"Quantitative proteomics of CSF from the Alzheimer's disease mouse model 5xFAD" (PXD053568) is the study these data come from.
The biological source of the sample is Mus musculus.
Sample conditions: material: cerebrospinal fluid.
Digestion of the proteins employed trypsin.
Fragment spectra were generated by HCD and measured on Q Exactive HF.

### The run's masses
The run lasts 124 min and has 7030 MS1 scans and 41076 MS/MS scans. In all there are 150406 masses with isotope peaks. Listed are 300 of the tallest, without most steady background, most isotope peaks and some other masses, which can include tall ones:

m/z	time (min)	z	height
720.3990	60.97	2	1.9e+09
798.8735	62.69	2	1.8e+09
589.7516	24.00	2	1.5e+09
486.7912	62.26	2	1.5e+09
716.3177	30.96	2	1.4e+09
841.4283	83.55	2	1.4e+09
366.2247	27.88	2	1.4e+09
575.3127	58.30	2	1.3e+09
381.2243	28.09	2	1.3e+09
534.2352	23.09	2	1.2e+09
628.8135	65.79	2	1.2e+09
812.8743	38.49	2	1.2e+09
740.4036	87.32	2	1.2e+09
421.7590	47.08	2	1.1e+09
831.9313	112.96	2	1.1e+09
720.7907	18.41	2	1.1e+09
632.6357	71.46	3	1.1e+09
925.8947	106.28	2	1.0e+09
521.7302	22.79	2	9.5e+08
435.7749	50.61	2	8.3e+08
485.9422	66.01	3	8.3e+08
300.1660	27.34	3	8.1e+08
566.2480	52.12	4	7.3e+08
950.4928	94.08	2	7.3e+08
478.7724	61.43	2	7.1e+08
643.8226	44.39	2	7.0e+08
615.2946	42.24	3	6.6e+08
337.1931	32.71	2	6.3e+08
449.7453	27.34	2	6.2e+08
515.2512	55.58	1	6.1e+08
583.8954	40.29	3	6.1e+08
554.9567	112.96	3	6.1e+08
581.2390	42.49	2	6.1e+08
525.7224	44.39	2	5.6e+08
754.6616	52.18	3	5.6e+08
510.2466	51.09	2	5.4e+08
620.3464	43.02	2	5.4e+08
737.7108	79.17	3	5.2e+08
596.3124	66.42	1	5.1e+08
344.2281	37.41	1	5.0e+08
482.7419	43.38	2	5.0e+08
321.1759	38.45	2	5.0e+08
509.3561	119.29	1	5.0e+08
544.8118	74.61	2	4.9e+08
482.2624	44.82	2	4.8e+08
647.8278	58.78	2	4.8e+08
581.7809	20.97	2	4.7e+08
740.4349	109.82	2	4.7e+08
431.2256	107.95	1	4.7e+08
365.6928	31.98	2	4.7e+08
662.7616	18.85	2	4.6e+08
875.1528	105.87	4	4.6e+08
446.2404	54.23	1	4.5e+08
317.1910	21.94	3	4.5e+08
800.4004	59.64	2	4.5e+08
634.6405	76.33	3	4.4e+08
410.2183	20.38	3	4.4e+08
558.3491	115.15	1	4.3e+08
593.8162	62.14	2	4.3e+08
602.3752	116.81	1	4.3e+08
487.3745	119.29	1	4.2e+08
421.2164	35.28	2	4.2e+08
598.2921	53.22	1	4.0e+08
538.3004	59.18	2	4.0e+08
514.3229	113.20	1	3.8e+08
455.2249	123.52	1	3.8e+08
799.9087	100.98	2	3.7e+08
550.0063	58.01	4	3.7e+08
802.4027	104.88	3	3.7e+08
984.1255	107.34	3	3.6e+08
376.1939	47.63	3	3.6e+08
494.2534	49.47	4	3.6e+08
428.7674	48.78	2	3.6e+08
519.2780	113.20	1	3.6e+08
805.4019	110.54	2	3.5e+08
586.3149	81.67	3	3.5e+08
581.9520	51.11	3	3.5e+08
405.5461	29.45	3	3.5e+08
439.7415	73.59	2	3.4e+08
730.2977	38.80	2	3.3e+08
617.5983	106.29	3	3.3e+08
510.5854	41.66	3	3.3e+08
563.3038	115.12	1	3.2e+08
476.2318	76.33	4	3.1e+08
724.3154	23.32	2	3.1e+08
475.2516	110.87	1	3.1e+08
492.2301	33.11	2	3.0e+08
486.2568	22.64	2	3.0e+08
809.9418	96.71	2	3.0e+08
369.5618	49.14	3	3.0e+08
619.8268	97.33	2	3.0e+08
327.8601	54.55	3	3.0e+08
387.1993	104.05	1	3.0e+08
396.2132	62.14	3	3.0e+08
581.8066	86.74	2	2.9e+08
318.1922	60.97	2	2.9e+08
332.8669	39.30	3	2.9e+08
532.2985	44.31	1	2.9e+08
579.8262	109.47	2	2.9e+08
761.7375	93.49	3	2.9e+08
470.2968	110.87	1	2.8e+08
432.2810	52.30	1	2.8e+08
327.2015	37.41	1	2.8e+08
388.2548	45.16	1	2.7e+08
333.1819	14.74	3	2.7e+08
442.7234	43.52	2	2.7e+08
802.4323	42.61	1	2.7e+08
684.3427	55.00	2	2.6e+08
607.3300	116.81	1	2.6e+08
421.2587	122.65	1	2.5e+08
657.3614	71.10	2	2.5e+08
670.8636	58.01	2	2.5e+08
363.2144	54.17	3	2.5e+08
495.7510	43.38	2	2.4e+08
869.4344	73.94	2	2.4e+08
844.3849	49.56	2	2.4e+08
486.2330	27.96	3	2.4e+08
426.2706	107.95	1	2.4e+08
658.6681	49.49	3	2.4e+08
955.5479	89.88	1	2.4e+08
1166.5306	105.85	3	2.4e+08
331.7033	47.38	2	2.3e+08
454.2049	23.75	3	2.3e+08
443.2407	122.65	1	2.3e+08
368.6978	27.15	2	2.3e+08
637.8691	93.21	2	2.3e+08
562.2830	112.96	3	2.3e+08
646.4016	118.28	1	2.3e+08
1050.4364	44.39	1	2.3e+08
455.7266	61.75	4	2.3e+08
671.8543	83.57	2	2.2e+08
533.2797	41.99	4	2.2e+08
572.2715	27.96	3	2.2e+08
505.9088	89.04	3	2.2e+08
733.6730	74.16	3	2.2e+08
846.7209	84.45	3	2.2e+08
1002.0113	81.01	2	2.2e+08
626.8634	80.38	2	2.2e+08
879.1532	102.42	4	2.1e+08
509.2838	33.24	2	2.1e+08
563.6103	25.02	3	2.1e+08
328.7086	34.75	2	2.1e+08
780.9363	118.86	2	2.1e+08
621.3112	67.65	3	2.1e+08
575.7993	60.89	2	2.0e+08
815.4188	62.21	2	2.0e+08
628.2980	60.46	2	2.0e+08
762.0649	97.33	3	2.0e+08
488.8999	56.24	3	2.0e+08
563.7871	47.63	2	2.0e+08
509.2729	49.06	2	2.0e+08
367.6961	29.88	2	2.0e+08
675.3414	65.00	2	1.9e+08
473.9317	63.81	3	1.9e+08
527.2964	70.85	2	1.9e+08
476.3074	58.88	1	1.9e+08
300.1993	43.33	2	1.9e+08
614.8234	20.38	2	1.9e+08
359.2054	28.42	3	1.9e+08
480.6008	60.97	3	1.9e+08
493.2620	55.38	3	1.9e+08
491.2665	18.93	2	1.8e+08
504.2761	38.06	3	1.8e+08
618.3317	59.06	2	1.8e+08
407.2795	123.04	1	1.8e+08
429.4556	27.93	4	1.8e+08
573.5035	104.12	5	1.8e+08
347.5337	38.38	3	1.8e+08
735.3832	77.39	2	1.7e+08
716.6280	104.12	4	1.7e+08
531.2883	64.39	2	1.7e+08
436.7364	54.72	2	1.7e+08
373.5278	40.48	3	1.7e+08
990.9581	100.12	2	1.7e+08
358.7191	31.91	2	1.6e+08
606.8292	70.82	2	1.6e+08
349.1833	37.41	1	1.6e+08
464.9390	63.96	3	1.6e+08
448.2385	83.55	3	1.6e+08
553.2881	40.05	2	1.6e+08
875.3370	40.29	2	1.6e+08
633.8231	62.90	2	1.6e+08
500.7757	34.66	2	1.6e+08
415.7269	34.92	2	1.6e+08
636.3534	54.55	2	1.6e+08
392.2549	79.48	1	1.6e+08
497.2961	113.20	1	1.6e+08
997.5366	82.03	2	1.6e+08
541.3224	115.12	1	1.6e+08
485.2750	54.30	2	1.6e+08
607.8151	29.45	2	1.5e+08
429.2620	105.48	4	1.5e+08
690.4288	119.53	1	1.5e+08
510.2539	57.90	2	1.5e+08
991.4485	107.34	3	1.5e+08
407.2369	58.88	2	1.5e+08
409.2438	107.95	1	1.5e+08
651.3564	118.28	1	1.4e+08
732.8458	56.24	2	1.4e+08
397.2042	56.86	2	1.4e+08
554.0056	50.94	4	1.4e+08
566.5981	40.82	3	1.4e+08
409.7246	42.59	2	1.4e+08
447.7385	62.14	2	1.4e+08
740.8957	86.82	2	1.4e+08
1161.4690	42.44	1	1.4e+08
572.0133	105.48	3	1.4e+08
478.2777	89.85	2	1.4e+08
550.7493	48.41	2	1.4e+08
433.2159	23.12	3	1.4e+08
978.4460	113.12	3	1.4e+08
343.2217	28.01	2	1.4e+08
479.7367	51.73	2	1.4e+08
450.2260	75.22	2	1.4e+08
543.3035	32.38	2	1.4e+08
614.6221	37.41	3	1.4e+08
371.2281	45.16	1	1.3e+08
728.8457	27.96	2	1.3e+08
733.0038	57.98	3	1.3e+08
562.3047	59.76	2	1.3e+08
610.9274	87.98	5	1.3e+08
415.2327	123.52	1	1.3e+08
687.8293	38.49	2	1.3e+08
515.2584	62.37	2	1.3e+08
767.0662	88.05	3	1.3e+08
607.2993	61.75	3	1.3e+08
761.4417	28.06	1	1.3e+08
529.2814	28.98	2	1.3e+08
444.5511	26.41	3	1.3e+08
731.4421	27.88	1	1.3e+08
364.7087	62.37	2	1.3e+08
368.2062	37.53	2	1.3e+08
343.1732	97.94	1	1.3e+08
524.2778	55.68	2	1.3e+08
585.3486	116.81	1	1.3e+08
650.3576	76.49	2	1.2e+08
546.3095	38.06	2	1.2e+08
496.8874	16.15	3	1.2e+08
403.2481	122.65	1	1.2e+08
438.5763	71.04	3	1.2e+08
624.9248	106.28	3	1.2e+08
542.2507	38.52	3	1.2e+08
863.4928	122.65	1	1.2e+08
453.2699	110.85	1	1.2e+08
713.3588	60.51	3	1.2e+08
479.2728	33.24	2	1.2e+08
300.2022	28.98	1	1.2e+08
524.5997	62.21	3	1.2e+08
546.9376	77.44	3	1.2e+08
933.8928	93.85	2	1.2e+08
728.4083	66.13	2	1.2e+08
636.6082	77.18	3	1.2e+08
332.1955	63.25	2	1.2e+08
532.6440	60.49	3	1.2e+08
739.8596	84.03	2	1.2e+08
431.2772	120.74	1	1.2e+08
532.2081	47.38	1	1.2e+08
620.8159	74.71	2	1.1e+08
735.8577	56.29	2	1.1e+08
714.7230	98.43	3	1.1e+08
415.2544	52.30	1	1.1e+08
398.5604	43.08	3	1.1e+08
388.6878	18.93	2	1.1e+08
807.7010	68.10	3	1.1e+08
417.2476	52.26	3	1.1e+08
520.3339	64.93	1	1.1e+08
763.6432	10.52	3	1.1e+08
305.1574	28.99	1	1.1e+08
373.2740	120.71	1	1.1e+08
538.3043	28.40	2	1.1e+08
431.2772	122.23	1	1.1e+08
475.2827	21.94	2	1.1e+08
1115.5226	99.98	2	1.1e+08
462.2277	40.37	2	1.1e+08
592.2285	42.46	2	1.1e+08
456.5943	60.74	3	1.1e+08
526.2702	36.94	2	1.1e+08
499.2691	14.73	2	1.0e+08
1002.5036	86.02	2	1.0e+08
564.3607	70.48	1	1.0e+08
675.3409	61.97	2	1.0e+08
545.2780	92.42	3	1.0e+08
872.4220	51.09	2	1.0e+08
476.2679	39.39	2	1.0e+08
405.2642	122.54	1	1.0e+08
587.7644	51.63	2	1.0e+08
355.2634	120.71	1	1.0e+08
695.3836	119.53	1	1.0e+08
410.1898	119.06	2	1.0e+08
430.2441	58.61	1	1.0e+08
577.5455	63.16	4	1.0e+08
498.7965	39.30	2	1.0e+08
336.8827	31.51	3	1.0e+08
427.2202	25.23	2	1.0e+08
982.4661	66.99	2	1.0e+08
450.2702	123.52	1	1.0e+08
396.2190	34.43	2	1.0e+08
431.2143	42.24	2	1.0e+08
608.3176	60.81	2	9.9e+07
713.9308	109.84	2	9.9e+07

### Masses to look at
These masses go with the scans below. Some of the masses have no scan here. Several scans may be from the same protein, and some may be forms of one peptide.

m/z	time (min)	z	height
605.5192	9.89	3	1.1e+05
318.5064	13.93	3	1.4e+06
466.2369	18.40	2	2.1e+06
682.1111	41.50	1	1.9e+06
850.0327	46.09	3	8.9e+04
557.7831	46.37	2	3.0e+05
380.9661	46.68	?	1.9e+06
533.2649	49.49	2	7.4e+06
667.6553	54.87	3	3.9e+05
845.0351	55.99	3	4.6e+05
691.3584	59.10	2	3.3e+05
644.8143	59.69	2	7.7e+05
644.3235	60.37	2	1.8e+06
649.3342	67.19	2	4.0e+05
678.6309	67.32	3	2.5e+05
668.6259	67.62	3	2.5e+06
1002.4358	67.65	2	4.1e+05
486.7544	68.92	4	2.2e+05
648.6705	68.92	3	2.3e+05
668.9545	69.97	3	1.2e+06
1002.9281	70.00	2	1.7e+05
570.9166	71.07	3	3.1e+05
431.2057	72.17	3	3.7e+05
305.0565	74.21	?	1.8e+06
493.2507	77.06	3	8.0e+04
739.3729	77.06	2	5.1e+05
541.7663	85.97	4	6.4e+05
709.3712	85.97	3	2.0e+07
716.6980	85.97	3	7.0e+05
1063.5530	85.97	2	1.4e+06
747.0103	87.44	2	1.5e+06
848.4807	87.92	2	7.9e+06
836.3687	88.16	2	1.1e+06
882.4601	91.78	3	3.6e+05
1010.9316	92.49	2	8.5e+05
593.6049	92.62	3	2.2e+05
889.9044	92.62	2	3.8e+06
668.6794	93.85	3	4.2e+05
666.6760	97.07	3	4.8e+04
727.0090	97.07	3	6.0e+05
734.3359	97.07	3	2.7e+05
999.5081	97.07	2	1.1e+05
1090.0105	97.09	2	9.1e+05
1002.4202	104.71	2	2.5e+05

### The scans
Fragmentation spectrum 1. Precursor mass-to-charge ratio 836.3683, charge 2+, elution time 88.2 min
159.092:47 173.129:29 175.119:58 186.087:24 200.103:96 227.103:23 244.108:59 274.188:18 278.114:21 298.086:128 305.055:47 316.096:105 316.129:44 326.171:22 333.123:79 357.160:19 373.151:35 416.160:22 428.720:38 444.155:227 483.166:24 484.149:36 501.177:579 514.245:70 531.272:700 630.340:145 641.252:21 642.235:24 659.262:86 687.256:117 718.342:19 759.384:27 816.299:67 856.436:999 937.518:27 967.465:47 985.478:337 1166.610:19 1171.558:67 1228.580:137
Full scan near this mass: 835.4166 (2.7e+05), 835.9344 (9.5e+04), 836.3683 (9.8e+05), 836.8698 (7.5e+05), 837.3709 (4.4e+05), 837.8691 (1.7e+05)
Leading candidate: C(pyrocam)TAQGWEPEVPC(cam)VR (0.70); or other (0.30)
Interpreted peaks:
* 159.092 = immonium W
* 175.119 = y1
* 186.087 = int. QG
* 200.103 = int. AQ
* 227.103 = int. EP
* 244.108 = int. GW
* 274.188 = y2
* 298.086 = b3-H2O
* 316.096 = b3
* 316.129 = int. WE
* 326.171 = int. PEV
* 357.160 = int. VPC(cam)
* 373.151 = int. GWE
* 416.160 = a4
* 428.720 = y7++
* 444.155 = b4
* 483.166 = b5-H2O
* 484.149 = b5-NH3
* 501.177 = b5
* 514.245 = y4-NH3
* 531.272 = y4
* 630.340 = y5
* 659.262 = a6
* 687.256 = b6
* 759.384 = y6
* 816.299 = b7
* 856.436 = y7
* 967.465 = y8-H2O
* 985.478 = y8
* 1171.558 = y9
* 1228.580 = y10

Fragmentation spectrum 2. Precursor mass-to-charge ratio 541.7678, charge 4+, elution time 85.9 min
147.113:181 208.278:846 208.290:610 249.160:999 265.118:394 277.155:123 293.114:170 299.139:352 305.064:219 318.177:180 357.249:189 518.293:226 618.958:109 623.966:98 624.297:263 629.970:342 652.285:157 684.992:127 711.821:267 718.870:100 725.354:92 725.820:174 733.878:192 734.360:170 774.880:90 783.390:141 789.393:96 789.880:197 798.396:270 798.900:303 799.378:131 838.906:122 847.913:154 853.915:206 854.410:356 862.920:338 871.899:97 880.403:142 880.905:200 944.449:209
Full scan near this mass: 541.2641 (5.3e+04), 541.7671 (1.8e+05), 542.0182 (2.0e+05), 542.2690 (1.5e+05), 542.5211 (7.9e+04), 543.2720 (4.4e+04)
Leading candidate: LYYEESLRPNFPVSIGNK with a calcium ion in place of two protons (+37.947 Da) (unlocalised) (0.40); or other (0.60)
Interpreted peaks:
* 147.113 = y1
* 249.160 = a2
* 265.118 = int. YE-CO
* 277.155 = b2
* 293.114 = int. YE
* 318.177 = y3
* 518.293 = y5
* 629.970 = y16+++
* 652.285 = b10++
* 725.820 = b11++
* 789.393 = y14-H2O++
* 789.880 = y14-NH3++
* 798.396 = y14++
* 798.900 = y14++ isotope
* 853.915 = y15-H2O++
* 854.410 = y15-NH3++
* 862.920 = y15++
* 944.449 = y16++

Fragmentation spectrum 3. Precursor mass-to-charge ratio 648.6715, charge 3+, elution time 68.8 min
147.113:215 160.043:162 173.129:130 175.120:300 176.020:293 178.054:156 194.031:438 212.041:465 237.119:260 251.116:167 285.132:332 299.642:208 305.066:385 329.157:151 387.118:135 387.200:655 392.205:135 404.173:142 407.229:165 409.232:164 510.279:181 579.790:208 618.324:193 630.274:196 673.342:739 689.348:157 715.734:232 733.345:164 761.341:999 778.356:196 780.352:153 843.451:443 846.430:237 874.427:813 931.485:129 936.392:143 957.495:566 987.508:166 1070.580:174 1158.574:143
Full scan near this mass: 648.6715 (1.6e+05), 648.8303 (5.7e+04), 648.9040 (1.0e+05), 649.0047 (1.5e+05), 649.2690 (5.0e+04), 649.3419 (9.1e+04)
Leading candidate: RC(cam)SPPYILNGIYTPHR (0.99)
Interpreted peaks:
* 175.120 = y1
* 251.116 = b4++
* 299.642 = b5++
* 392.205 = y3-NH3
* 404.173 = b3
* 409.232 = y3
* 510.279 = y4
* 579.790 = b10++
* 673.342 = y5
* 733.345 = a6
* 761.341 = b6
* 843.451 = y7
* 846.430 = a7
* 874.427 = b7
* 957.495 = y8
* 987.508 = b8
* 1070.580 = y9
* 1158.574 = b10

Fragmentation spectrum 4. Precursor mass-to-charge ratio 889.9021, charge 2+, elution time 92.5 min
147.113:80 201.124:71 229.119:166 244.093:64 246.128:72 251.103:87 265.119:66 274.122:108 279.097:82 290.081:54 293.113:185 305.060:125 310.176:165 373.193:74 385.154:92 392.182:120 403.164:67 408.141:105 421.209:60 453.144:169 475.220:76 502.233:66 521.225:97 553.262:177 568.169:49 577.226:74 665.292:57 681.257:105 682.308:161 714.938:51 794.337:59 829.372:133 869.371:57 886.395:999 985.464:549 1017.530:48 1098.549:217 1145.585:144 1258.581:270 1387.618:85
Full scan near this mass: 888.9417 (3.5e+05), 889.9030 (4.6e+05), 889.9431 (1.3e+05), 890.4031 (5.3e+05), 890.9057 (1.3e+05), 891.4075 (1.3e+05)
Leading candidate: LDYEC(cam)LVGFENEYK (0.99)
Interpreted peaks:
* 147.113 = y1
* 201.124 = a2
* 229.119 = b2
* 244.093 = int. EN
* 246.128 = int. C(cam)L-CO
* 251.103 = int. DY-CO
* 265.119 = int. YE-CO
* 274.122 = int. C(cam)L
* 279.097 = int. DY
* 290.081 = int. EC(cam)
* 293.113 = int. YE
* 310.176 = y2
* 373.193 = int. C(cam)LV
* 385.154 = int. EC(cam)L-H2O
* 392.182 = b3
* 403.164 = int. EC(cam)L
* 408.141 = int. DYE
* 421.209 = y3-H2O
* 453.144 = int. YEC(cam)
* 502.233 = int. EC(cam)LV
* 521.225 = b4
* 553.262 = y4
* 568.169 = int. DYEC(cam)
* 681.257 = b5
* 682.308 = y5
* 794.337 = b6
* 829.372 = y6
* 869.371 = y7-NH3
* 886.395 = y7
* 985.464 = y8
* 1098.549 = y9
* 1258.581 = y10
* 1387.618 = y11

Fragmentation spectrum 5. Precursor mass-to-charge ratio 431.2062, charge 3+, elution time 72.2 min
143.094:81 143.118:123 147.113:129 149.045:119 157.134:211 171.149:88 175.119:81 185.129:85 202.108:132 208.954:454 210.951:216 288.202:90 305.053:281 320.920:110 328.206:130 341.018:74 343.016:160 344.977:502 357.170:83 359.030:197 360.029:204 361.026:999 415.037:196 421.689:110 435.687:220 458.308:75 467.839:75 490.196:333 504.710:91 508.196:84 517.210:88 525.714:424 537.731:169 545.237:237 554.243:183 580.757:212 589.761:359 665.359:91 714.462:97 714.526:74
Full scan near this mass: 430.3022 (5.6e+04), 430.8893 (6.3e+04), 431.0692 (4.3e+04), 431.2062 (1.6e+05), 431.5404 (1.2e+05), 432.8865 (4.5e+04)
Leading candidate: LAVGSQFEFGAK with a calcium ion in place of two protons (+37.947 Da) (unlocalised) (0.35); or other (0.65)
Interpreted peaks:
* 147.113 = y1
* 157.134 = a2
* 185.129 = b2
* 504.710 = y9++
* 545.237 = y10-H2O++
* 554.243 = y10++
* 580.757 = y11-H2O++
* 589.761 = y11++

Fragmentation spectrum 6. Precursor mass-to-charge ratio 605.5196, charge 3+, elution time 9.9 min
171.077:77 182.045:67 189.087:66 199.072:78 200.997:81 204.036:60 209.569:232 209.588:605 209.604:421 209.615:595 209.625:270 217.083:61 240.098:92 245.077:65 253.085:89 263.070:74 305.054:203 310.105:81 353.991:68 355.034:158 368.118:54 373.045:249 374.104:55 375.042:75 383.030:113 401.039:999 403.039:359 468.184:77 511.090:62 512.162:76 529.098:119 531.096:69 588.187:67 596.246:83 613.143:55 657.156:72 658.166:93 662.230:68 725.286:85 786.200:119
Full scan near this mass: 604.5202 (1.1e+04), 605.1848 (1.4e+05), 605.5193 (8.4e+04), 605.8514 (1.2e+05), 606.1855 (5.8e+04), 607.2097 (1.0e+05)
Leading candidate: no reliable match

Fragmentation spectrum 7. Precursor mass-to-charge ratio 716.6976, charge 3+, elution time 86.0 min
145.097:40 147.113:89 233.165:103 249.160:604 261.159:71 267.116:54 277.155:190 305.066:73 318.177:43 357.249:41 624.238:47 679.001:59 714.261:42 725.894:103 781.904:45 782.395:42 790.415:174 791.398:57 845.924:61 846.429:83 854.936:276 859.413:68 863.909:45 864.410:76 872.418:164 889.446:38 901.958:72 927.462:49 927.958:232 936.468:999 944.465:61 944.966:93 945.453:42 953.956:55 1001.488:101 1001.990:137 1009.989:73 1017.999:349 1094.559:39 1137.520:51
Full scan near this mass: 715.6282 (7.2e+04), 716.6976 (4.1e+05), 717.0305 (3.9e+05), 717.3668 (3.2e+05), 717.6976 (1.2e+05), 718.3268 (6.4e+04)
Leading candidate: none found

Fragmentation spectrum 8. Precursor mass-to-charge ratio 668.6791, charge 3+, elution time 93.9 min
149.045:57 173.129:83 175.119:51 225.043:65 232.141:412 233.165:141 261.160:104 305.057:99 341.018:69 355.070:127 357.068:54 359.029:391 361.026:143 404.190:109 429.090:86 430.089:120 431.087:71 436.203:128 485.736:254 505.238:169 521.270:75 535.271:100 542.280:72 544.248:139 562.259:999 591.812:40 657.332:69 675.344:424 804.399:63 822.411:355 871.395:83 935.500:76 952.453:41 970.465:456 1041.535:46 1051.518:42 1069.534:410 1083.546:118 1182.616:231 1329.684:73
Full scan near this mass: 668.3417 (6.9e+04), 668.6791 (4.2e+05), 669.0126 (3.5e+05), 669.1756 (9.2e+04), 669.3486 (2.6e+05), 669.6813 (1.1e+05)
Leading candidate: VPGLHSTYDVLFLGTGDGR (0.99)
Interpreted peaks:
* 175.119 = y1
* 232.141 = y2
* 233.165 = int. LF-CO
* 261.160 = int. LF
* 404.190 = y4
* 485.736 = b9++
* 505.238 = y5
* 535.271 = b10++
* 544.248 = y6-H2O
* 562.259 = y6
* 591.812 = b11++
* 657.332 = y7-H2O
* 675.344 = y7
* 804.399 = y8-H2O
* 822.411 = y8
* 935.500 = y9
* 952.453 = b9-H2O
* 970.465 = b9
* 1041.535 = a10
* 1051.518 = b10-H2O
* 1069.534 = b10
* 1182.616 = b11
* 1329.684 = b12

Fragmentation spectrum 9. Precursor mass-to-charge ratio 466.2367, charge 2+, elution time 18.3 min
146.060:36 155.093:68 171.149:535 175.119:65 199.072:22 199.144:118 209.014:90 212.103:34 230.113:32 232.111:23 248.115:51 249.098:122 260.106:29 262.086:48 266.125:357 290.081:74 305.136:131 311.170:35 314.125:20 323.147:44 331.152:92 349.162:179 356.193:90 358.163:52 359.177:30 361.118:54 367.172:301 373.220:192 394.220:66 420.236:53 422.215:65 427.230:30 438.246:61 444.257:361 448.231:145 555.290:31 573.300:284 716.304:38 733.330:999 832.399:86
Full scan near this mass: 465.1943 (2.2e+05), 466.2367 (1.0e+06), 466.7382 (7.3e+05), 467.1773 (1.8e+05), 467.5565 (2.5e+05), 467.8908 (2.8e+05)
Leading candidate: VVC(cam)EAPTR (0.99)
Interpreted peaks:
* 171.149 = a2
* 175.119 = y1
* 199.144 = b2
* 232.111 = int. VC(cam)-CO
* 260.106 = int. VC(cam)
* 262.086 = int. C(cam)E-CO
* 290.081 = int. C(cam)E
* 356.193 = y3-NH3
* 358.163 = y6-H2O++
* 359.177 = b3
* 361.118 = int. C(cam)EA
* 367.172 = y6++
* 373.220 = y3
* 427.230 = y4-NH3
* 444.257 = y4
* 555.290 = y5-H2O
* 573.300 = y5
* 716.304 = y6-NH3
* 733.330 = y6
* 832.399 = y7

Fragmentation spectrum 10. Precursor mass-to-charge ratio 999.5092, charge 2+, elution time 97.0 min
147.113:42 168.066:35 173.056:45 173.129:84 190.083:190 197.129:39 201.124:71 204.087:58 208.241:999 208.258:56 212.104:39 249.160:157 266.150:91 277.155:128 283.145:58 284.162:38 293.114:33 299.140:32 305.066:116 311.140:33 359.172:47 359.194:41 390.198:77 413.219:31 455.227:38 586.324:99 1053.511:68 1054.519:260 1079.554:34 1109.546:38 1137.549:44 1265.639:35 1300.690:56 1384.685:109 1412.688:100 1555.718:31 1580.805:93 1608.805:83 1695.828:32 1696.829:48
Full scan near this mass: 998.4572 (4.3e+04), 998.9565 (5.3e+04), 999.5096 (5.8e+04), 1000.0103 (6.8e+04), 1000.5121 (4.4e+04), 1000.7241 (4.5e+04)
Leading candidate: LYYEESLRPNFPVSIGN (0.99)
Interpreted peaks:
* 173.056 = y2-NH3
* 190.083 = y2
* 249.160 = a2
* 266.150 = int. PVS-H2O
* 277.155 = b2
* 284.162 = int. PVS
* 359.172 = int. PNF
* 390.198 = y4
* 586.324 = y6
* 1054.519 = b8
* 1300.690 = y12
* 1384.685 = a11
* 1412.688 = b11
* 1580.805 = a13
* 1608.805 = b13
* 1695.828 = b14
* 1696.829 = b14 isotope

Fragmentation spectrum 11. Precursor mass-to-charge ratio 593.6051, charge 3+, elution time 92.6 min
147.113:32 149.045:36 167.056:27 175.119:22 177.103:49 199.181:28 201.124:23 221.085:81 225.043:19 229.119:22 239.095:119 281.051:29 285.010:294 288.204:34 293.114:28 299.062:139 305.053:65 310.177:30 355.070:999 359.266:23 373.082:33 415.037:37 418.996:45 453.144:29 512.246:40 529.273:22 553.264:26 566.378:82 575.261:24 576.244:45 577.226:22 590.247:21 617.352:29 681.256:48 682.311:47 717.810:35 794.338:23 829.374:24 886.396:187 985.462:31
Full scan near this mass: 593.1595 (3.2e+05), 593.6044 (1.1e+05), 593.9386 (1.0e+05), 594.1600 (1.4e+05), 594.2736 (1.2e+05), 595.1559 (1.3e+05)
Same neutral mass as scan 4, in a different charge state and at about the same time. Shared peaks include scan 4's b6, y1, y2, y4, y5, y6, y7 and y8.
Leading candidate: LDYEC(cam)LVGFENEYK (0.99)
Interpreted peaks:
* 147.113 = y1
* 201.124 = a2
* 229.119 = b2
* 310.177 = y2
* 553.264 = y4
* 681.256 = b5
* 682.311 = y5
* 794.338 = b6
* 829.374 = y6
* 886.396 = y7
* 985.462 = y8

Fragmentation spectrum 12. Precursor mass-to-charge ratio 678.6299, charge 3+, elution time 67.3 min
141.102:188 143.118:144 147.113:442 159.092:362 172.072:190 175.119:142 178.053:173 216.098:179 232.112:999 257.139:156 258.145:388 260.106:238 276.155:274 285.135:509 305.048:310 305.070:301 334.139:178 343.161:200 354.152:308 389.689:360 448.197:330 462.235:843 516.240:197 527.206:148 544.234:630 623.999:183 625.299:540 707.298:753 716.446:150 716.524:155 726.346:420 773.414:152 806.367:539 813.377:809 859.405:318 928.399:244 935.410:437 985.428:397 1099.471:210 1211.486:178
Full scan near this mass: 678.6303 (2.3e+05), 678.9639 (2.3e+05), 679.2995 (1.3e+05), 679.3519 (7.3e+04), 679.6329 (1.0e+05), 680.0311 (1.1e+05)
Leading candidate: C(cam)VFHYVENGDSTYWEK (0.99)
Interpreted peaks:
* 147.113 = y1
* 159.092 = immonium W
* 172.072 = int. NG
* 232.112 = a2
* 257.139 = int. FH-CO
* 258.145 = y2-H2O
* 260.106 = b2
* 276.155 = y2
* 285.135 = int. FH
* 343.161 = int. VEN
* 354.152 = b5++
* 448.197 = int. FHY
* 462.235 = y3
* 516.240 = a4
* 544.234 = b4
* 625.299 = y4
* 707.298 = b5
* 726.346 = y5
* 806.367 = b6
* 813.377 = y6
* 928.399 = y7
* 935.410 = b7
* 985.428 = y8
* 1099.471 = y9
* 1211.486 = y10-NH3

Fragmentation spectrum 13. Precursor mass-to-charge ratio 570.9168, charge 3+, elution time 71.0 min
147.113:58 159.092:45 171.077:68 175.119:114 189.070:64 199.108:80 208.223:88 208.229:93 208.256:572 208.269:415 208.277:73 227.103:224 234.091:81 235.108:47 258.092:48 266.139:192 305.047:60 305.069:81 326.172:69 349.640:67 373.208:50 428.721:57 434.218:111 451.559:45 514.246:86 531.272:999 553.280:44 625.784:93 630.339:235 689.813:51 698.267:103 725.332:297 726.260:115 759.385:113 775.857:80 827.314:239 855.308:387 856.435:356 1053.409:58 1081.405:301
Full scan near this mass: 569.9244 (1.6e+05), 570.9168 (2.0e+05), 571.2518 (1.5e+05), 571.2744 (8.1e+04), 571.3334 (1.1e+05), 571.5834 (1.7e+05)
Leading candidate: C(cam)TAQGWEPEVPC(cam)VR plus a sodium ion in place of a proton (+21.982 Da), site not determined (0.90)
Interpreted peaks:
* 159.092 = immonium W
* 175.119 = y1
* 199.108 = int. PE-CO
* 227.103 = int. PE
* 234.091 = a2
* 258.092 = int. PC(cam)
* 266.139 = y4++
* 326.172 = int. PEV
* 428.721 = y7++
* 434.218 = y3
* 514.246 = y4-NH3
* 531.272 = y4
* 625.784 = y10++
* 630.339 = y5
* 689.813 = y11++
* 725.332 = y12++
* 759.385 = y6
* 775.857 = y13++
* 827.314 = a7
* 855.308 = b7
* 856.435 = y7
* 1053.409 = a9
* 1081.405 = b9

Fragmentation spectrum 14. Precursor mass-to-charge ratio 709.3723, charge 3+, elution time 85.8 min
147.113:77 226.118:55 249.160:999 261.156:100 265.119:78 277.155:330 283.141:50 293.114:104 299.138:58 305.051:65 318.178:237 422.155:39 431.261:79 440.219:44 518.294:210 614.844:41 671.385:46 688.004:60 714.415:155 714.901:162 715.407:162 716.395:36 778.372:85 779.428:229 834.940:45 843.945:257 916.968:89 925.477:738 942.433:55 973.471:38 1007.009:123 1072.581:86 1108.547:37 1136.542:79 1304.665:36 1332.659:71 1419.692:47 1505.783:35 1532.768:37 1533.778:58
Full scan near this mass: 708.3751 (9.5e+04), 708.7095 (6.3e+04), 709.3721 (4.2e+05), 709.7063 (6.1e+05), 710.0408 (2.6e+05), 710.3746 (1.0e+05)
Against scan 10, this peptide measures about 128.09 Da heavier. Recurring here: scan 10's b2. Moved by the same mass: scan 10's y2 to 318.178 (y3 here), y4 to 518.294 (y5 here), y6 to 714.415 (y7 here).
Leading candidate: LYYEESLRPNFPVSIGNK (0.99)
Interpreted peaks:
* 147.113 = y1
* 249.160 = a2
* 261.156 = y2
* 265.119 = int. YE-CO
* 277.155 = b2
* 293.114 = int. YE
* 318.178 = y3
* 422.155 = int. YEE
* 431.261 = y4
* 440.219 = b3
* 518.294 = y5
* 614.844 = y11++
* 671.385 = y12++
* 714.415 = y7
* 714.901 = y13++
* 715.407 = y13++ isotope
* 779.428 = y14++
* 834.940 = y15-H2O++
* 843.945 = y15++
* 916.968 = y16-NH3++
* 925.477 = y16++
* 1007.009 = y17++
* 1072.581 = y10

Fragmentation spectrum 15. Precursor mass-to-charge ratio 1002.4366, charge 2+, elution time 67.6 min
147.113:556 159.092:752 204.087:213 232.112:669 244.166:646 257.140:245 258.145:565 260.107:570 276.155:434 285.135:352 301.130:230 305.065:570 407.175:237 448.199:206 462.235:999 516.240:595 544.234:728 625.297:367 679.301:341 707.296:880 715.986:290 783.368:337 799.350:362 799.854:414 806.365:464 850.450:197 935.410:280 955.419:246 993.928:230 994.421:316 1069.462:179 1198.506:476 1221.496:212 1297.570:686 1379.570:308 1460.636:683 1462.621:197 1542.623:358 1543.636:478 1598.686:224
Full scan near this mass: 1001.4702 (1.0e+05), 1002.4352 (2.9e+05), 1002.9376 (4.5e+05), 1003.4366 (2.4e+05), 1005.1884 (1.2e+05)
Leading candidate: C(cam)VFHYVENGDSAYWEK (0.99)
Interpreted peaks:
* 147.113 = y1
* 159.092 = immonium W
* 232.112 = a2
* 257.140 = int. FH-CO
* 258.145 = y2-H2O
* 260.107 = b2
* 276.155 = y2
* 285.135 = int. FH
* 301.130 = int. HY
* 407.175 = b3
* 448.199 = int. FHY
* 462.235 = y3
* 516.240 = a4
* 544.234 = b4
* 625.297 = y4
* 679.301 = a5
* 707.296 = b5
* 783.368 = y6
* 799.350 = y13++
* 799.854 = y13++ isotope
* 806.365 = b6
* 935.410 = b7
* 955.419 = y8
* 993.928 = precursor-NH3++
* 1069.462 = y9
* 1198.506 = y10
* 1221.496 = b10
* 1297.570 = y11
* 1379.570 = b12
* 1460.636 = y12
* 1542.623 = b13
* 1543.636 = b13 isotope

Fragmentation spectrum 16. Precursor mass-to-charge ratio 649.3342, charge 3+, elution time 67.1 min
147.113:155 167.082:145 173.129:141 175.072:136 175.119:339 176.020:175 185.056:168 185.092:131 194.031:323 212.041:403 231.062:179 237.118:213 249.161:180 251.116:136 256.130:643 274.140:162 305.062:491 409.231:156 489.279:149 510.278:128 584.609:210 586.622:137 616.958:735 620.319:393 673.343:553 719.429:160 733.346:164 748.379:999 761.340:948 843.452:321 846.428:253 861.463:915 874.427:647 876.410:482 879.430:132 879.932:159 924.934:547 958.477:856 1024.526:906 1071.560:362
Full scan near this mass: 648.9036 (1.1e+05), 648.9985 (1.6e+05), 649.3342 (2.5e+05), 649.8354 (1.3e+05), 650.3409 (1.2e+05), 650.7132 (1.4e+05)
Leading candidate: RC(cam)SPPYILN(deam)GIYTPHR via the M+1 peak (0.90)
Interpreted peaks:
* 175.119 = y1
* 251.116 = b4++
* 409.231 = y3
* 510.278 = y4
* 673.343 = y5
* 733.346 = a6
* 761.340 = b6
* 843.452 = y7
* 846.428 = a7
* 874.427 = b7
* 958.477 = y8
* 1071.560 = y9

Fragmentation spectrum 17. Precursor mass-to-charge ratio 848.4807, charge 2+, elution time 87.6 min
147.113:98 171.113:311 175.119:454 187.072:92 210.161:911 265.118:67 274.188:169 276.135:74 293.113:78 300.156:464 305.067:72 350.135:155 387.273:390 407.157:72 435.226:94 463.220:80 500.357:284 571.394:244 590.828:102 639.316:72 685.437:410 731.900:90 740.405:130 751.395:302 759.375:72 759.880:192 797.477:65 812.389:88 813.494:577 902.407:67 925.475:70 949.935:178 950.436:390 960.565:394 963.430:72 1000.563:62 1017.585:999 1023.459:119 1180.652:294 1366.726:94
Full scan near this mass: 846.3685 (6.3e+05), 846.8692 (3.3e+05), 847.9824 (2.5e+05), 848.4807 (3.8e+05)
Leading candidate: unknown

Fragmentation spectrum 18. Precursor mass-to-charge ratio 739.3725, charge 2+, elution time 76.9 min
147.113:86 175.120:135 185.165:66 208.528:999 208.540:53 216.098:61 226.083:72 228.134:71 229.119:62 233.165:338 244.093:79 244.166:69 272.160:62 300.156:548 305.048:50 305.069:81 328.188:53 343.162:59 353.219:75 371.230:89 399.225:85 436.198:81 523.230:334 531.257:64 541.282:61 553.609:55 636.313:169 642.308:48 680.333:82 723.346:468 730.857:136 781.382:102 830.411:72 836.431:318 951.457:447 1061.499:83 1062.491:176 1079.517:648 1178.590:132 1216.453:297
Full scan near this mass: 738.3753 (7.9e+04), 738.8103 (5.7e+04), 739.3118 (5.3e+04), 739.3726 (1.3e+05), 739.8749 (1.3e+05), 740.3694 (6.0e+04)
Leading candidate: ADLVQDLSISTC(cam)R (0.99)
Interpreted peaks:
* 175.120 = y1
* 216.098 = int. QD-CO
* 228.134 = int. VQ
* 229.119 = int. DL
* 244.093 = int. QD
* 272.160 = a3
* 300.156 = b3
* 328.188 = int. DLV
* 343.162 = int. VQD
* 371.230 = a4
* 399.225 = b4
* 436.198 = y3
* 523.230 = y4
* 531.257 = y9-H2O++
* 636.313 = y5
* 642.308 = b6
* 723.346 = y6
* 730.857 = precursor-NH3++
* 836.431 = y7
* 951.457 = y8
* 1061.499 = y9-H2O
* 1062.491 = y9-NH3
* 1079.517 = y9
* 1178.590 = y10

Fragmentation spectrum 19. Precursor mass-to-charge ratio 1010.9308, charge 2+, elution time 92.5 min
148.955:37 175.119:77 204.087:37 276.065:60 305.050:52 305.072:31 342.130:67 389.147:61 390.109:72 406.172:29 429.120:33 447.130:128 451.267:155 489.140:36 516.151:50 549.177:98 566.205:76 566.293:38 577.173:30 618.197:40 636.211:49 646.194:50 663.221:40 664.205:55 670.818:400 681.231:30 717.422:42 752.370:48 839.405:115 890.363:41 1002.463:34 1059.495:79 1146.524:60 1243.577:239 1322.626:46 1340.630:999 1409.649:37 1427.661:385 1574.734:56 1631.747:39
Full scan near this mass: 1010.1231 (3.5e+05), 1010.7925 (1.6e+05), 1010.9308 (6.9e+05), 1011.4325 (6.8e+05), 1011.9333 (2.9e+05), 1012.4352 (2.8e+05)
Leading candidate: C(cam)DNGFSPPSGYSWDYLR (0.99)
Interpreted peaks:
* 175.119 = y1
* 276.065 = b2
* 389.147 = int. SWD
* 390.109 = b3
* 406.172 = int. NGFS
* 429.120 = b4-H2O
* 447.130 = b4
* 451.267 = y3
* 566.293 = y4
* 577.173 = b5-NH3
* 663.221 = b6-H2O
* 664.205 = b6-NH3
* 670.818 = y11++
* 681.231 = b6
* 752.370 = y5
* 839.405 = y6
* 1002.463 = y7
* 1059.495 = y8
* 1146.524 = y9
* 1243.577 = y10
* 1322.626 = y11-H2O
* 1340.630 = y11
* 1409.649 = y12-H2O
* 1427.661 = y12
* 1574.734 = y13
* 1631.747 = y14

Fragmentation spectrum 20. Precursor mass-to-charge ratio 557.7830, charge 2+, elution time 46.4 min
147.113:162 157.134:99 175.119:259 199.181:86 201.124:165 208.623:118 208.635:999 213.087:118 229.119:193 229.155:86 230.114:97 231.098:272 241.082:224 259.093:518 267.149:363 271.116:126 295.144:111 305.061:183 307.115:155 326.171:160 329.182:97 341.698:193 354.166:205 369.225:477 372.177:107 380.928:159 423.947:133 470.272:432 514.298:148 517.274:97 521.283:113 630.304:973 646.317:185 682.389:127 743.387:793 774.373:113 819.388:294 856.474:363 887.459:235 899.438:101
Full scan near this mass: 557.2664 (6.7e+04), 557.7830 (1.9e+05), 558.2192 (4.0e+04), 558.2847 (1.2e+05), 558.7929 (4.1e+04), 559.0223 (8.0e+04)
Leading candidate: EEILC(cam)TPPR (0.99)
Interpreted peaks:
* 175.119 = y1
* 231.098 = a2
* 241.082 = b2-H2O
* 259.093 = b2
* 354.166 = b3-H2O
* 369.225 = y3
* 372.177 = b3
* 470.272 = y4
* 630.304 = y5
* 743.387 = y6
* 856.474 = y7

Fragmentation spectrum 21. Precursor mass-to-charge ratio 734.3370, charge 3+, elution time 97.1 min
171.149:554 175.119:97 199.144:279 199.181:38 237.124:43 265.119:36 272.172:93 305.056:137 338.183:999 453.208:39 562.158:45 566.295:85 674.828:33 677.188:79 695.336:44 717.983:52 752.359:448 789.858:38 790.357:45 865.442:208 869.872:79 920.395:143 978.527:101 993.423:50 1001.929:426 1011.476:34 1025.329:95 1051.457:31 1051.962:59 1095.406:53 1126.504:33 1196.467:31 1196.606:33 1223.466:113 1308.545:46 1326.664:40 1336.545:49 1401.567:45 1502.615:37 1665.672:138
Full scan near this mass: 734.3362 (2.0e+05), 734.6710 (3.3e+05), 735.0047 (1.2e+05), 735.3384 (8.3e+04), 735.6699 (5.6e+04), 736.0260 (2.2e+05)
Leading candidate: VVYTC(cam)DDGYQLLGEIDYR with a sodium ion in place of a proton (+21.982 Da) (unlocalised) (0.90)
Interpreted peaks:
* 171.149 = a2
* 175.119 = y1
* 199.144 = b2
* 237.124 = int. YT-CO
* 265.119 = int. YT
* 338.183 = y2
* 453.208 = y3
* 566.295 = y4
* 695.336 = y5
* 752.359 = y6
* 789.858 = y13++
* 790.357 = y13++ isotope
* 865.442 = y7
* 869.872 = y14++
* 920.395 = y15++
* 978.527 = y8
* 993.423 = y16-NH3++
* 1001.929 = y16++
* 1051.457 = y17++
* 1051.962 = y17++ isotope
* 1095.406 = b9
* 1223.466 = b10
* 1326.664 = y11
* 1336.545 = b11

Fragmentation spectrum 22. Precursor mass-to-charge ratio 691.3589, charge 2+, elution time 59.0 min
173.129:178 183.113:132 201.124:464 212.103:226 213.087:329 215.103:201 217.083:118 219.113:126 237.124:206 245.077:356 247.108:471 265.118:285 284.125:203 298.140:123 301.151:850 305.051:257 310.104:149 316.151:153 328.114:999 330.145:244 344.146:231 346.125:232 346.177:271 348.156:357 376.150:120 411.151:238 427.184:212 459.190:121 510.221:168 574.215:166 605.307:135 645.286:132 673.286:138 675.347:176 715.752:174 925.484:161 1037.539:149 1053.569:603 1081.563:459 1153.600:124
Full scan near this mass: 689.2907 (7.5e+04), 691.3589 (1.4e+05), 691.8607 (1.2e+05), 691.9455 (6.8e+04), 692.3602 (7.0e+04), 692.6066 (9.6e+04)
Leading candidate: DLDINRPGTVPNA (0.70); or other (0.30)
Interpreted peaks:
* 201.124 = a2
* 284.125 = y3-NH3
* 301.151 = y3
* 316.151 = a3
* 344.146 = b3
* 925.484 = y9
* 1053.569 = a10
* 1081.563 = b10
* 1153.600 = y11

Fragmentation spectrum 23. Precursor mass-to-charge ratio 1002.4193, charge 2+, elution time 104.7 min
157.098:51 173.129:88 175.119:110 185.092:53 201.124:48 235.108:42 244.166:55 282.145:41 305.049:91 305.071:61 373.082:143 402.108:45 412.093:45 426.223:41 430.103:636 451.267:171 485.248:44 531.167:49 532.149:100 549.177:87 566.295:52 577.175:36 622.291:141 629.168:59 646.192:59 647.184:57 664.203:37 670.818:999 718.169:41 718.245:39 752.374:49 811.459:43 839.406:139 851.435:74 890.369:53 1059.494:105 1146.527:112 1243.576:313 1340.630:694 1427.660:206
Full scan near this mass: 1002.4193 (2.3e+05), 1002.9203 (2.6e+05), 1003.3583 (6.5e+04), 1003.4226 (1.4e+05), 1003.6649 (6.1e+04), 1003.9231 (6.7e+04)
Against scan 19, this peptide measures about 17.02 Da lighter. The peaks in common include that scan's y5, y6, y8, y9, y10, y11, y11++ and y12. Shifted by that mass: scan 19's b3 to 373.082, b4 to 430.103, b6 to 664.203.
Leading candidate: C(pyrocam)DNGFSPPSGYSWDYLR (0.70); or other (0.30)
Interpreted peaks:
* 157.098 = int. SP-CO
* 175.119 = y1
* 185.092 = int. SP
* 235.108 = int. FS
* 282.145 = int. SPP
* 373.082 = b3
* 402.108 = a4
* 412.093 = b4-H2O
* 430.103 = b4
* 451.267 = y3
* 549.177 = a5
* 566.295 = y4
* 577.175 = b5
* 622.291 = y10++
* 646.192 = b6-H2O
* 647.184 = b6-NH3
* 664.203 = b6
* 670.818 = y11++
* 752.374 = y5
* 839.406 = y6
* 1059.494 = y8
* 1146.527 = y9
* 1243.576 = y10
* 1340.630 = y11
* 1427.660 = y12

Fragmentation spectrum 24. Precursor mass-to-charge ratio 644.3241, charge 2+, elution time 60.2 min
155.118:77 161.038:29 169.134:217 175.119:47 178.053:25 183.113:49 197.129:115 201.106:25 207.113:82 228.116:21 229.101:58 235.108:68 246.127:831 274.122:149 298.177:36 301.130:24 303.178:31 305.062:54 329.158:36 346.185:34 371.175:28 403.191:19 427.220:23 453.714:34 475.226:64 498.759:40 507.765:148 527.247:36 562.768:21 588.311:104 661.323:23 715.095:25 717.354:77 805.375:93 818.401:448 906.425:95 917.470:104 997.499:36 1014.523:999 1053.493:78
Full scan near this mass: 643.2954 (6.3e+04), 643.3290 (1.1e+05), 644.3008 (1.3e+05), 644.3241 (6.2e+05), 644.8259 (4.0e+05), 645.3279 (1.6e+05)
Leading candidate: C(cam)LPVTELENGR (0.99)
Interpreted peaks:
* 169.134 = int. PV-CO
* 175.119 = y1
* 197.129 = int. PV
* 246.127 = a2
* 274.122 = b2
* 298.177 = int. PVT
* 329.158 = y3-NH3
* 346.185 = y3
* 371.175 = b3
* 427.220 = int. PVTE
* 475.226 = y4
* 498.759 = y9-H2O++
* 507.765 = y9++
* 588.311 = y5
* 717.354 = y6
* 818.401 = y7
* 917.470 = y8
* 997.499 = y9-NH3
* 1014.523 = y9

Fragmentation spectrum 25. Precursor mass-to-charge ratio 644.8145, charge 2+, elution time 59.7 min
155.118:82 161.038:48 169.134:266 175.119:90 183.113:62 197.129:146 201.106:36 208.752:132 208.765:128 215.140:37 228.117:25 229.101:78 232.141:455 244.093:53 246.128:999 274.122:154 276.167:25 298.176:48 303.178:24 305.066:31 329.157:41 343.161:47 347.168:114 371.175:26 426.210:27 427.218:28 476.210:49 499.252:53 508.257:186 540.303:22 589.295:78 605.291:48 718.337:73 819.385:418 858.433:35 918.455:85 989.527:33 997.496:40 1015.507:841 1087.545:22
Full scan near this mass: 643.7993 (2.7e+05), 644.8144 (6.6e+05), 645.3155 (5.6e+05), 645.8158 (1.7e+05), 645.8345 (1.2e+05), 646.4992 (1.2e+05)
Compared with scan 24, this peptide measures about 0.98 Da heavier. Shared peaks include scan 24's b2, b3 and y1. Moved by the same mass: scan 24's y3 to 347.168, y4 to 476.210, y5 to 589.295, y6 to 718.337, y7 to 819.385.
Leading candidate: C(cam)LPVTELEN(deam)GR (0.99)
Interpreted peaks:
* 169.134 = int. PV-CO
* 175.119 = y1
* 197.129 = int. PV
* 232.141 = y2
* 246.128 = a2
* 274.122 = b2
* 298.176 = int. PVT
* 329.157 = y3-H2O
* 347.168 = y3
* 371.175 = b3
* 427.218 = int. PVTE
* 476.210 = y4
* 499.252 = y9-H2O++
* 508.257 = y9++
* 540.303 = int. PVTEL
* 589.295 = y5
* 718.337 = y6
* 819.385 = y7
* 918.455 = y8
* 997.496 = y9-H2O
* 1015.507 = y9

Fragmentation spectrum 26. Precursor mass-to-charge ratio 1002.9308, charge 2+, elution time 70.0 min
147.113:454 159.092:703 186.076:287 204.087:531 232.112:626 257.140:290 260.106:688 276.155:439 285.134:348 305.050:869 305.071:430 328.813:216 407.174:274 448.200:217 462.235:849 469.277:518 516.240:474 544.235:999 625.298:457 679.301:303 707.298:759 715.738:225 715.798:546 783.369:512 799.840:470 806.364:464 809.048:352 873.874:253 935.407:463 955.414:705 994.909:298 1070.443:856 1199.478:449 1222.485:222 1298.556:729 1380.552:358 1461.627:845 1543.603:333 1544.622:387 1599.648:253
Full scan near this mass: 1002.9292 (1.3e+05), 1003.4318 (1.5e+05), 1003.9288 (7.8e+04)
Against scan 15, the neutral mass is about 0.99 Da heavier. Recurring here: that scan's b6, b7, y1, y2, y3, y4, y6 and y8. Moved by the same mass: scan 15's b10 to 1222.485, b12 to 1380.552, b13 to 1543.603, y9 to 1070.443, y10 to 1199.478.
Leading candidate: C(cam)VFHYVEN(deam)GDSAYWEK (0.98)
Interpreted peaks:
* 147.113 = y1
* 159.092 = immonium W
* 232.112 = a2
* 257.140 = int. FH-CO
* 260.106 = b2
* 276.155 = y2
* 285.134 = int. FH
* 407.174 = b3
* 448.200 = int. FHY
* 462.235 = y3
* 516.240 = a4
* 544.235 = b4
* 625.298 = y4
* 679.301 = a5
* 707.298 = b5
* 783.369 = y6
* 799.840 = y13++
* 806.364 = b6
* 935.407 = b7
* 955.414 = y8
* 1070.443 = y9
* 1199.478 = y10
* 1222.485 = b10
* 1298.556 = y11
* 1380.552 = b12
* 1461.627 = y12
* 1543.603 = b13

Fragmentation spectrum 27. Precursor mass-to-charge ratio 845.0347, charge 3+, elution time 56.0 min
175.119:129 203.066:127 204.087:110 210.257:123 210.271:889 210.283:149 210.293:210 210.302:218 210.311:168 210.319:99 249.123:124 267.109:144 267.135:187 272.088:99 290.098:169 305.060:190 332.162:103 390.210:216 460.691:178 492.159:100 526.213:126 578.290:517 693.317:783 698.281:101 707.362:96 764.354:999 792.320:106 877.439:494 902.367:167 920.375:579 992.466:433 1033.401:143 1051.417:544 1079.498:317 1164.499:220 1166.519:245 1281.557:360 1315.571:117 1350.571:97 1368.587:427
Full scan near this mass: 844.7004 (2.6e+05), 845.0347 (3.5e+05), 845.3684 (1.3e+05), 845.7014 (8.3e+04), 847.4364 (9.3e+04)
Leading candidate: EHSPPEDGAMLSDSSDLADSTSGAR via the M+1 peak (0.99)
Interpreted peaks:
* 175.119 = y1
* 203.066 = int. SD
* 267.109 = b2
* 272.088 = int. SDS-H2O
* 290.098 = int. SDS
* 332.162 = int. MLS
* 390.210 = y4
* 460.691 = b9++
* 526.213 = b10++
* 578.290 = y6
* 693.317 = y7
* 764.354 = y8
* 792.320 = b7
* 877.439 = y9
* 902.367 = b9-H2O
* 920.375 = b9
* 992.466 = y10
* 1033.401 = b10-H2O
* 1051.417 = b10
* 1079.498 = y11
* 1164.499 = b11
* 1166.519 = y12
* 1281.557 = y13
* 1350.571 = y14-H2O
* 1368.587 = y14

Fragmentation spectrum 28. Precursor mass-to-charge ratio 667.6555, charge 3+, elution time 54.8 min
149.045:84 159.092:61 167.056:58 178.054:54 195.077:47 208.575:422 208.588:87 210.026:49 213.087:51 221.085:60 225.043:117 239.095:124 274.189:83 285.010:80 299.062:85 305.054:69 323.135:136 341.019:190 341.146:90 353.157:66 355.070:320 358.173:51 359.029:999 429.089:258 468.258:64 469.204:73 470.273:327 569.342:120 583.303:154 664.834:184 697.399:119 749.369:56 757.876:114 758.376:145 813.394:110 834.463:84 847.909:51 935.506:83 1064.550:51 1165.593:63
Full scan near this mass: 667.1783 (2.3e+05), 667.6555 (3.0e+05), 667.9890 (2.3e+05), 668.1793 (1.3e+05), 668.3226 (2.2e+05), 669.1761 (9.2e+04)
Leading candidate: ETQQWYTETHQVPTPR (0.99)
Interpreted peaks:
* 159.092 = immonium W
* 213.087 = b2-H2O
* 341.146 = b3-H2O
* 358.173 = int. TQQ
* 468.258 = y8++
* 469.204 = b4-H2O
* 470.273 = y4
* 569.342 = y5
* 583.303 = y10++
* 664.834 = y11++
* 697.399 = y6
* 757.876 = y12++
* 758.376 = y12++ isotope
* 813.394 = y13-NH3++
* 834.463 = y7
* 935.506 = y8
* 1064.550 = y9
* 1165.593 = y10

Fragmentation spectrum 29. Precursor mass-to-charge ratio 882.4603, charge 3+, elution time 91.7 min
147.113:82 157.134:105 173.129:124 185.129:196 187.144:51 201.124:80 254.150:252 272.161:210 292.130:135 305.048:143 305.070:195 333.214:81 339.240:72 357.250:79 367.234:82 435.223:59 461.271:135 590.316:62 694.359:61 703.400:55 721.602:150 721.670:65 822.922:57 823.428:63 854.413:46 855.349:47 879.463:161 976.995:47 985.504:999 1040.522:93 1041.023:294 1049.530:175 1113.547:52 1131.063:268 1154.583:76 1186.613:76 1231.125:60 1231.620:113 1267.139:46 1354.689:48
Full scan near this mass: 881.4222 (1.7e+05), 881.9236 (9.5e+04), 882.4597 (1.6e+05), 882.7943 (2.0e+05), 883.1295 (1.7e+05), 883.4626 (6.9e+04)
Leading candidate: LASLYQPDLASRPWTQDIEGASVK (0.99)
Interpreted peaks:
* 147.113 = y1
* 157.134 = a2
* 173.129 = int. SL-CO
* 185.129 = b2
* 201.124 = int. SL
* 254.150 = b3-H2O
* 272.161 = b3
* 292.130 = int. YQ
* 333.214 = y3
* 367.234 = b4-H2O
* 435.223 = int. ASLY
* 461.271 = y5
* 590.316 = y6
* 703.400 = y7
* 822.922 = y15++
* 823.428 = y15++ isotope
* 879.463 = y16++
* 976.995 = y18-NH3++
* 985.504 = y18++
* 1040.522 = y19-H2O++
* 1041.023 = y19-NH3++
* 1049.530 = y19++
* 1131.063 = y20++
* 1231.125 = y22++
* 1231.620 = y22++ isotope

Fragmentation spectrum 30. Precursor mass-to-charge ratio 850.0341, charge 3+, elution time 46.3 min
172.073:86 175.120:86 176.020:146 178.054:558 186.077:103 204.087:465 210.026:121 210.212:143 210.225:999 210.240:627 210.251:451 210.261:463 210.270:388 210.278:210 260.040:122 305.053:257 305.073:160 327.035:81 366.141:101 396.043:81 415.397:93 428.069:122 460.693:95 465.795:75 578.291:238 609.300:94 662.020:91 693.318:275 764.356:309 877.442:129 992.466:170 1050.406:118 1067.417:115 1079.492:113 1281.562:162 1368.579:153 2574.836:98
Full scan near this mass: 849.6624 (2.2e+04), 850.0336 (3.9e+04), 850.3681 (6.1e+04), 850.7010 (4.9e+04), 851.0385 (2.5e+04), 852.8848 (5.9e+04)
Leading candidate: EHSPPEDGAM(ox)LSDSSDLADSTSGAR (0.90)
Interpreted peaks:
* 175.120 = y1
* 460.693 = b9++
* 578.291 = y6
* 693.318 = y7
* 764.356 = y8
* 877.442 = y9
* 992.466 = y10
* 1067.417 = b10
* 1079.492 = y11
* 1281.562 = y13
* 1368.579 = y14

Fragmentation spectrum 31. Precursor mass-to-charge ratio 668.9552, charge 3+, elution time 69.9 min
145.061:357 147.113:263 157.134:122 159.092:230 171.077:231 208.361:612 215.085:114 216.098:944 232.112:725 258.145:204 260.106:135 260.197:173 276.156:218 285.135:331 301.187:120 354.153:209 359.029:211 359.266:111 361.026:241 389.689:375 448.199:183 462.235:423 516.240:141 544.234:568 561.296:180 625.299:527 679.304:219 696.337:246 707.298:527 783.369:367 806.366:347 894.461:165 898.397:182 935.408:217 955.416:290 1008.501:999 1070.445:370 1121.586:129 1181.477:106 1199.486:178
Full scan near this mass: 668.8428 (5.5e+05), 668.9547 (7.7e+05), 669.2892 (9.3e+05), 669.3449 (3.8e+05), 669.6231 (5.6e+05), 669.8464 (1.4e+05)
The same neutral mass as scan 26, in a different charge state and at about the same time. Recurring here: that scan's y1, y2, y3, y4, y6, y8, y9 and y10.
Leading candidate: C(cam)VFHYVEN(deam)GDSAYWEK (0.99)
Interpreted peaks:
* 147.113 = y1
* 159.092 = immonium W
* 232.112 = a2
* 258.145 = y2-H2O
* 260.106 = b2
* 276.156 = y2
* 285.135 = int. FH
* 354.153 = b5++
* 448.199 = int. FHY
* 462.235 = y3
* 516.240 = a4
* 544.234 = b4
* 625.299 = y4
* 679.304 = y5-NH3
* 696.337 = y5
* 707.298 = b5
* 783.369 = y6
* 806.366 = b6
* 898.397 = y7
* 935.408 = b7
* 955.416 = y8
* 1070.445 = y9
* 1181.477 = y10-H2O
* 1199.486 = y10

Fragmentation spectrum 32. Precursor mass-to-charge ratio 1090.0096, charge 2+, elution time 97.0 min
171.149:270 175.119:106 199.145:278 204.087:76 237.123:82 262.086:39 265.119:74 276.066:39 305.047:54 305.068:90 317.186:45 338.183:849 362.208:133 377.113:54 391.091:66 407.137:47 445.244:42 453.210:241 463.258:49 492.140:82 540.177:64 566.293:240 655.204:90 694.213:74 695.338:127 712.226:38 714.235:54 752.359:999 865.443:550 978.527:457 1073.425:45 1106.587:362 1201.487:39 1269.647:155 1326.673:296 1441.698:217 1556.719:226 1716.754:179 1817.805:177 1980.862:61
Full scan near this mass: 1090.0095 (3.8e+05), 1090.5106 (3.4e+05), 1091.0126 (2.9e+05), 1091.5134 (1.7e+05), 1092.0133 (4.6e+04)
Relative to scan 21, this peptide measures about 21.98 Da lighter. Shared peaks include that scan's y2, y3, y4, y5, y6, y7, y8 and y11. Moved by the same mass: scan 21's b9 to 1073.425, b10 to 1201.487.
Leading candidate: VVYTC(cam)DDGYQLLGEIDYR (0.99)
Interpreted peaks:
* 171.149 = a2
* 175.119 = y1
* 199.145 = b2
* 237.123 = int. YT-CO
* 262.086 = int. TC(cam)
* 265.119 = int. YT
* 276.066 = int. C(cam)D
* 338.183 = y2
* 362.208 = b3
* 377.113 = int. TC(cam)D
* 391.091 = int. C(cam)DD
* 445.244 = b4-H2O
* 453.210 = y3
* 463.258 = b4
* 492.140 = int. TC(cam)DD
* 540.177 = int. YTC(cam)D
* 566.293 = y4
* 695.338 = y5
* 752.359 = y6
* 865.443 = y7
* 978.527 = y8
* 1073.425 = b9
* 1106.587 = y9
* 1201.487 = b10
* 1269.647 = y10
* 1326.673 = y11
* 1441.698 = y12
* 1556.719 = y13
* 1716.754 = y14
* 1817.805 = y15
* 1980.862 = y16

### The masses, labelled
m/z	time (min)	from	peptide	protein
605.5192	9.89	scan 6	no label	-
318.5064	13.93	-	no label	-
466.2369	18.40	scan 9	VVC(cam)EAPTR	Slitrk1
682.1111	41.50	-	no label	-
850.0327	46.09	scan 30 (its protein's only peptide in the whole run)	EHSPPEDGAM(ox)LSDSSDLADSTSGAR	Heg1 (rests on one peptide)
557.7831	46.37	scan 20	EEILC(cam)TPPR	a variant or close relative of Cfh
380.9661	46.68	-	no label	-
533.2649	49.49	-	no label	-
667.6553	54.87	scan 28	ETQQWYTETHQVPTPR	Sema4b
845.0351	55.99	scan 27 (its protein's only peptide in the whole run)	EHSPPEDGAMLSDSSDLADSTSGAR via the M+1 peak	Heg1 (rests on one peptide)
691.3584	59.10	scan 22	DLDINRPGTVPNA (uncertain)	Ndrg4, if the peptide is right
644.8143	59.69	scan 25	C(cam)LPVTELEN(deam)GR	Cfh
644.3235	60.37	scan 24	C(cam)LPVTELENGR	Cfh
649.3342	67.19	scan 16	RC(cam)SPPYILN(deam)GIYTPHR via the M+1 peak	Cfh
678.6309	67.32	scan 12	C(cam)VFHYVENGDSTYWEK	a variant or close relative of Cfh
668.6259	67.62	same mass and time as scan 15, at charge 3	C(cam)VFHYVENGDSAYWEK	Cfh
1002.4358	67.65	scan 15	C(cam)VFHYVENGDSAYWEK	Cfh
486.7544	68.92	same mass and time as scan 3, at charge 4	RC(cam)SPPYILNGIYTPHR	Cfh
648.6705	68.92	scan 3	RC(cam)SPPYILNGIYTPHR	Cfh
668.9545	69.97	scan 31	C(cam)VFHYVEN(deam)GDSAYWEK	Cfh
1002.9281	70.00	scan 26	C(cam)VFHYVEN(deam)GDSAYWEK	Cfh
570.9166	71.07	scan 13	C(cam)TAQGWEPEVPC(cam)VR with a sodium ion in place of a proton (+21.982 Da); the site is not settled	Cfh
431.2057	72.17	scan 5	LAVGSQFEFGAK plus a calcium ion in place of two protons (+37.947 Da), site not determined (only a guess)	Cfh, if the peptide is right
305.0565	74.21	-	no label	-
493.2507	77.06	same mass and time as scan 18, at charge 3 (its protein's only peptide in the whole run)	ADLVQDLSISTC(cam)R	Lyve1 (rests on one peptide)
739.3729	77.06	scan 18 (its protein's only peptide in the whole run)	ADLVQDLSISTC(cam)R	Lyve1 (rests on one peptide)
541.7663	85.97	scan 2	LYYEESLRPNFPVSIGNK with a calcium ion in place of two protons (+37.947 Da) (unlocalised) (only a guess)	Cfh, if the peptide is right
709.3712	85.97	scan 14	LYYEESLRPNFPVSIGNK	Cfh
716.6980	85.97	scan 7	no label	-
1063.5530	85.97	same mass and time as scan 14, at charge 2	LYYEESLRPNFPVSIGNK	Cfh
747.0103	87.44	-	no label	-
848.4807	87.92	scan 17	no label	-
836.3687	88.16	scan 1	C(pyrocam)TAQGWEPEVPC(cam)VR (uncertain)	Cfh, if the peptide is right
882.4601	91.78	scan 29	LASLYQPDLASRPWTQDIEGASVK	Sema4b
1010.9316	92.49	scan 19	C(cam)DNGFSPPSGYSWDYLR	Cfh
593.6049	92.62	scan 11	LDYEC(cam)LVGFENEYK	Cfh
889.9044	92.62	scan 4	LDYEC(cam)LVGFENEYK	Cfh
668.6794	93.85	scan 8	VPGLHSTYDVLFLGTGDGR	Sema4b
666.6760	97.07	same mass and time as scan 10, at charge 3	LYYEESLRPNFPVSIGN	Cfh
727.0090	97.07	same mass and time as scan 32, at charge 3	VVYTC(cam)DDGYQLLGEIDYR	Cfh
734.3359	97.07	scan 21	VVYTC(cam)DDGYQLLGEIDYR plus a sodium ion in place of a proton (+21.982 Da), site not determined	Cfh
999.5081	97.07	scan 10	LYYEESLRPNFPVSIGN	Cfh
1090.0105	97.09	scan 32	VVYTC(cam)DDGYQLLGEIDYR	Cfh
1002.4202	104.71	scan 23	C(pyrocam)DNGFSPPSGYSWDYLR (uncertain)	Cfh, if the peptide is right

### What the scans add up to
- Scans 3, 4, 10, 11, 12, 13, 14, 15, 16, 19, 20, 21, 24, 25, 26, 31 and 32: 11 peptides of Complement factor H (Cfh, P06909) or of its close relatives. Scans 1, 2, 5 and 23 may belong here too.
- Scans 8, 28 and 29: 3 peptides of Semaphorin-4B (Sema4b, Q62179). These scans cover residues 367-382, 441-459 and 539-562 of its 823 residues.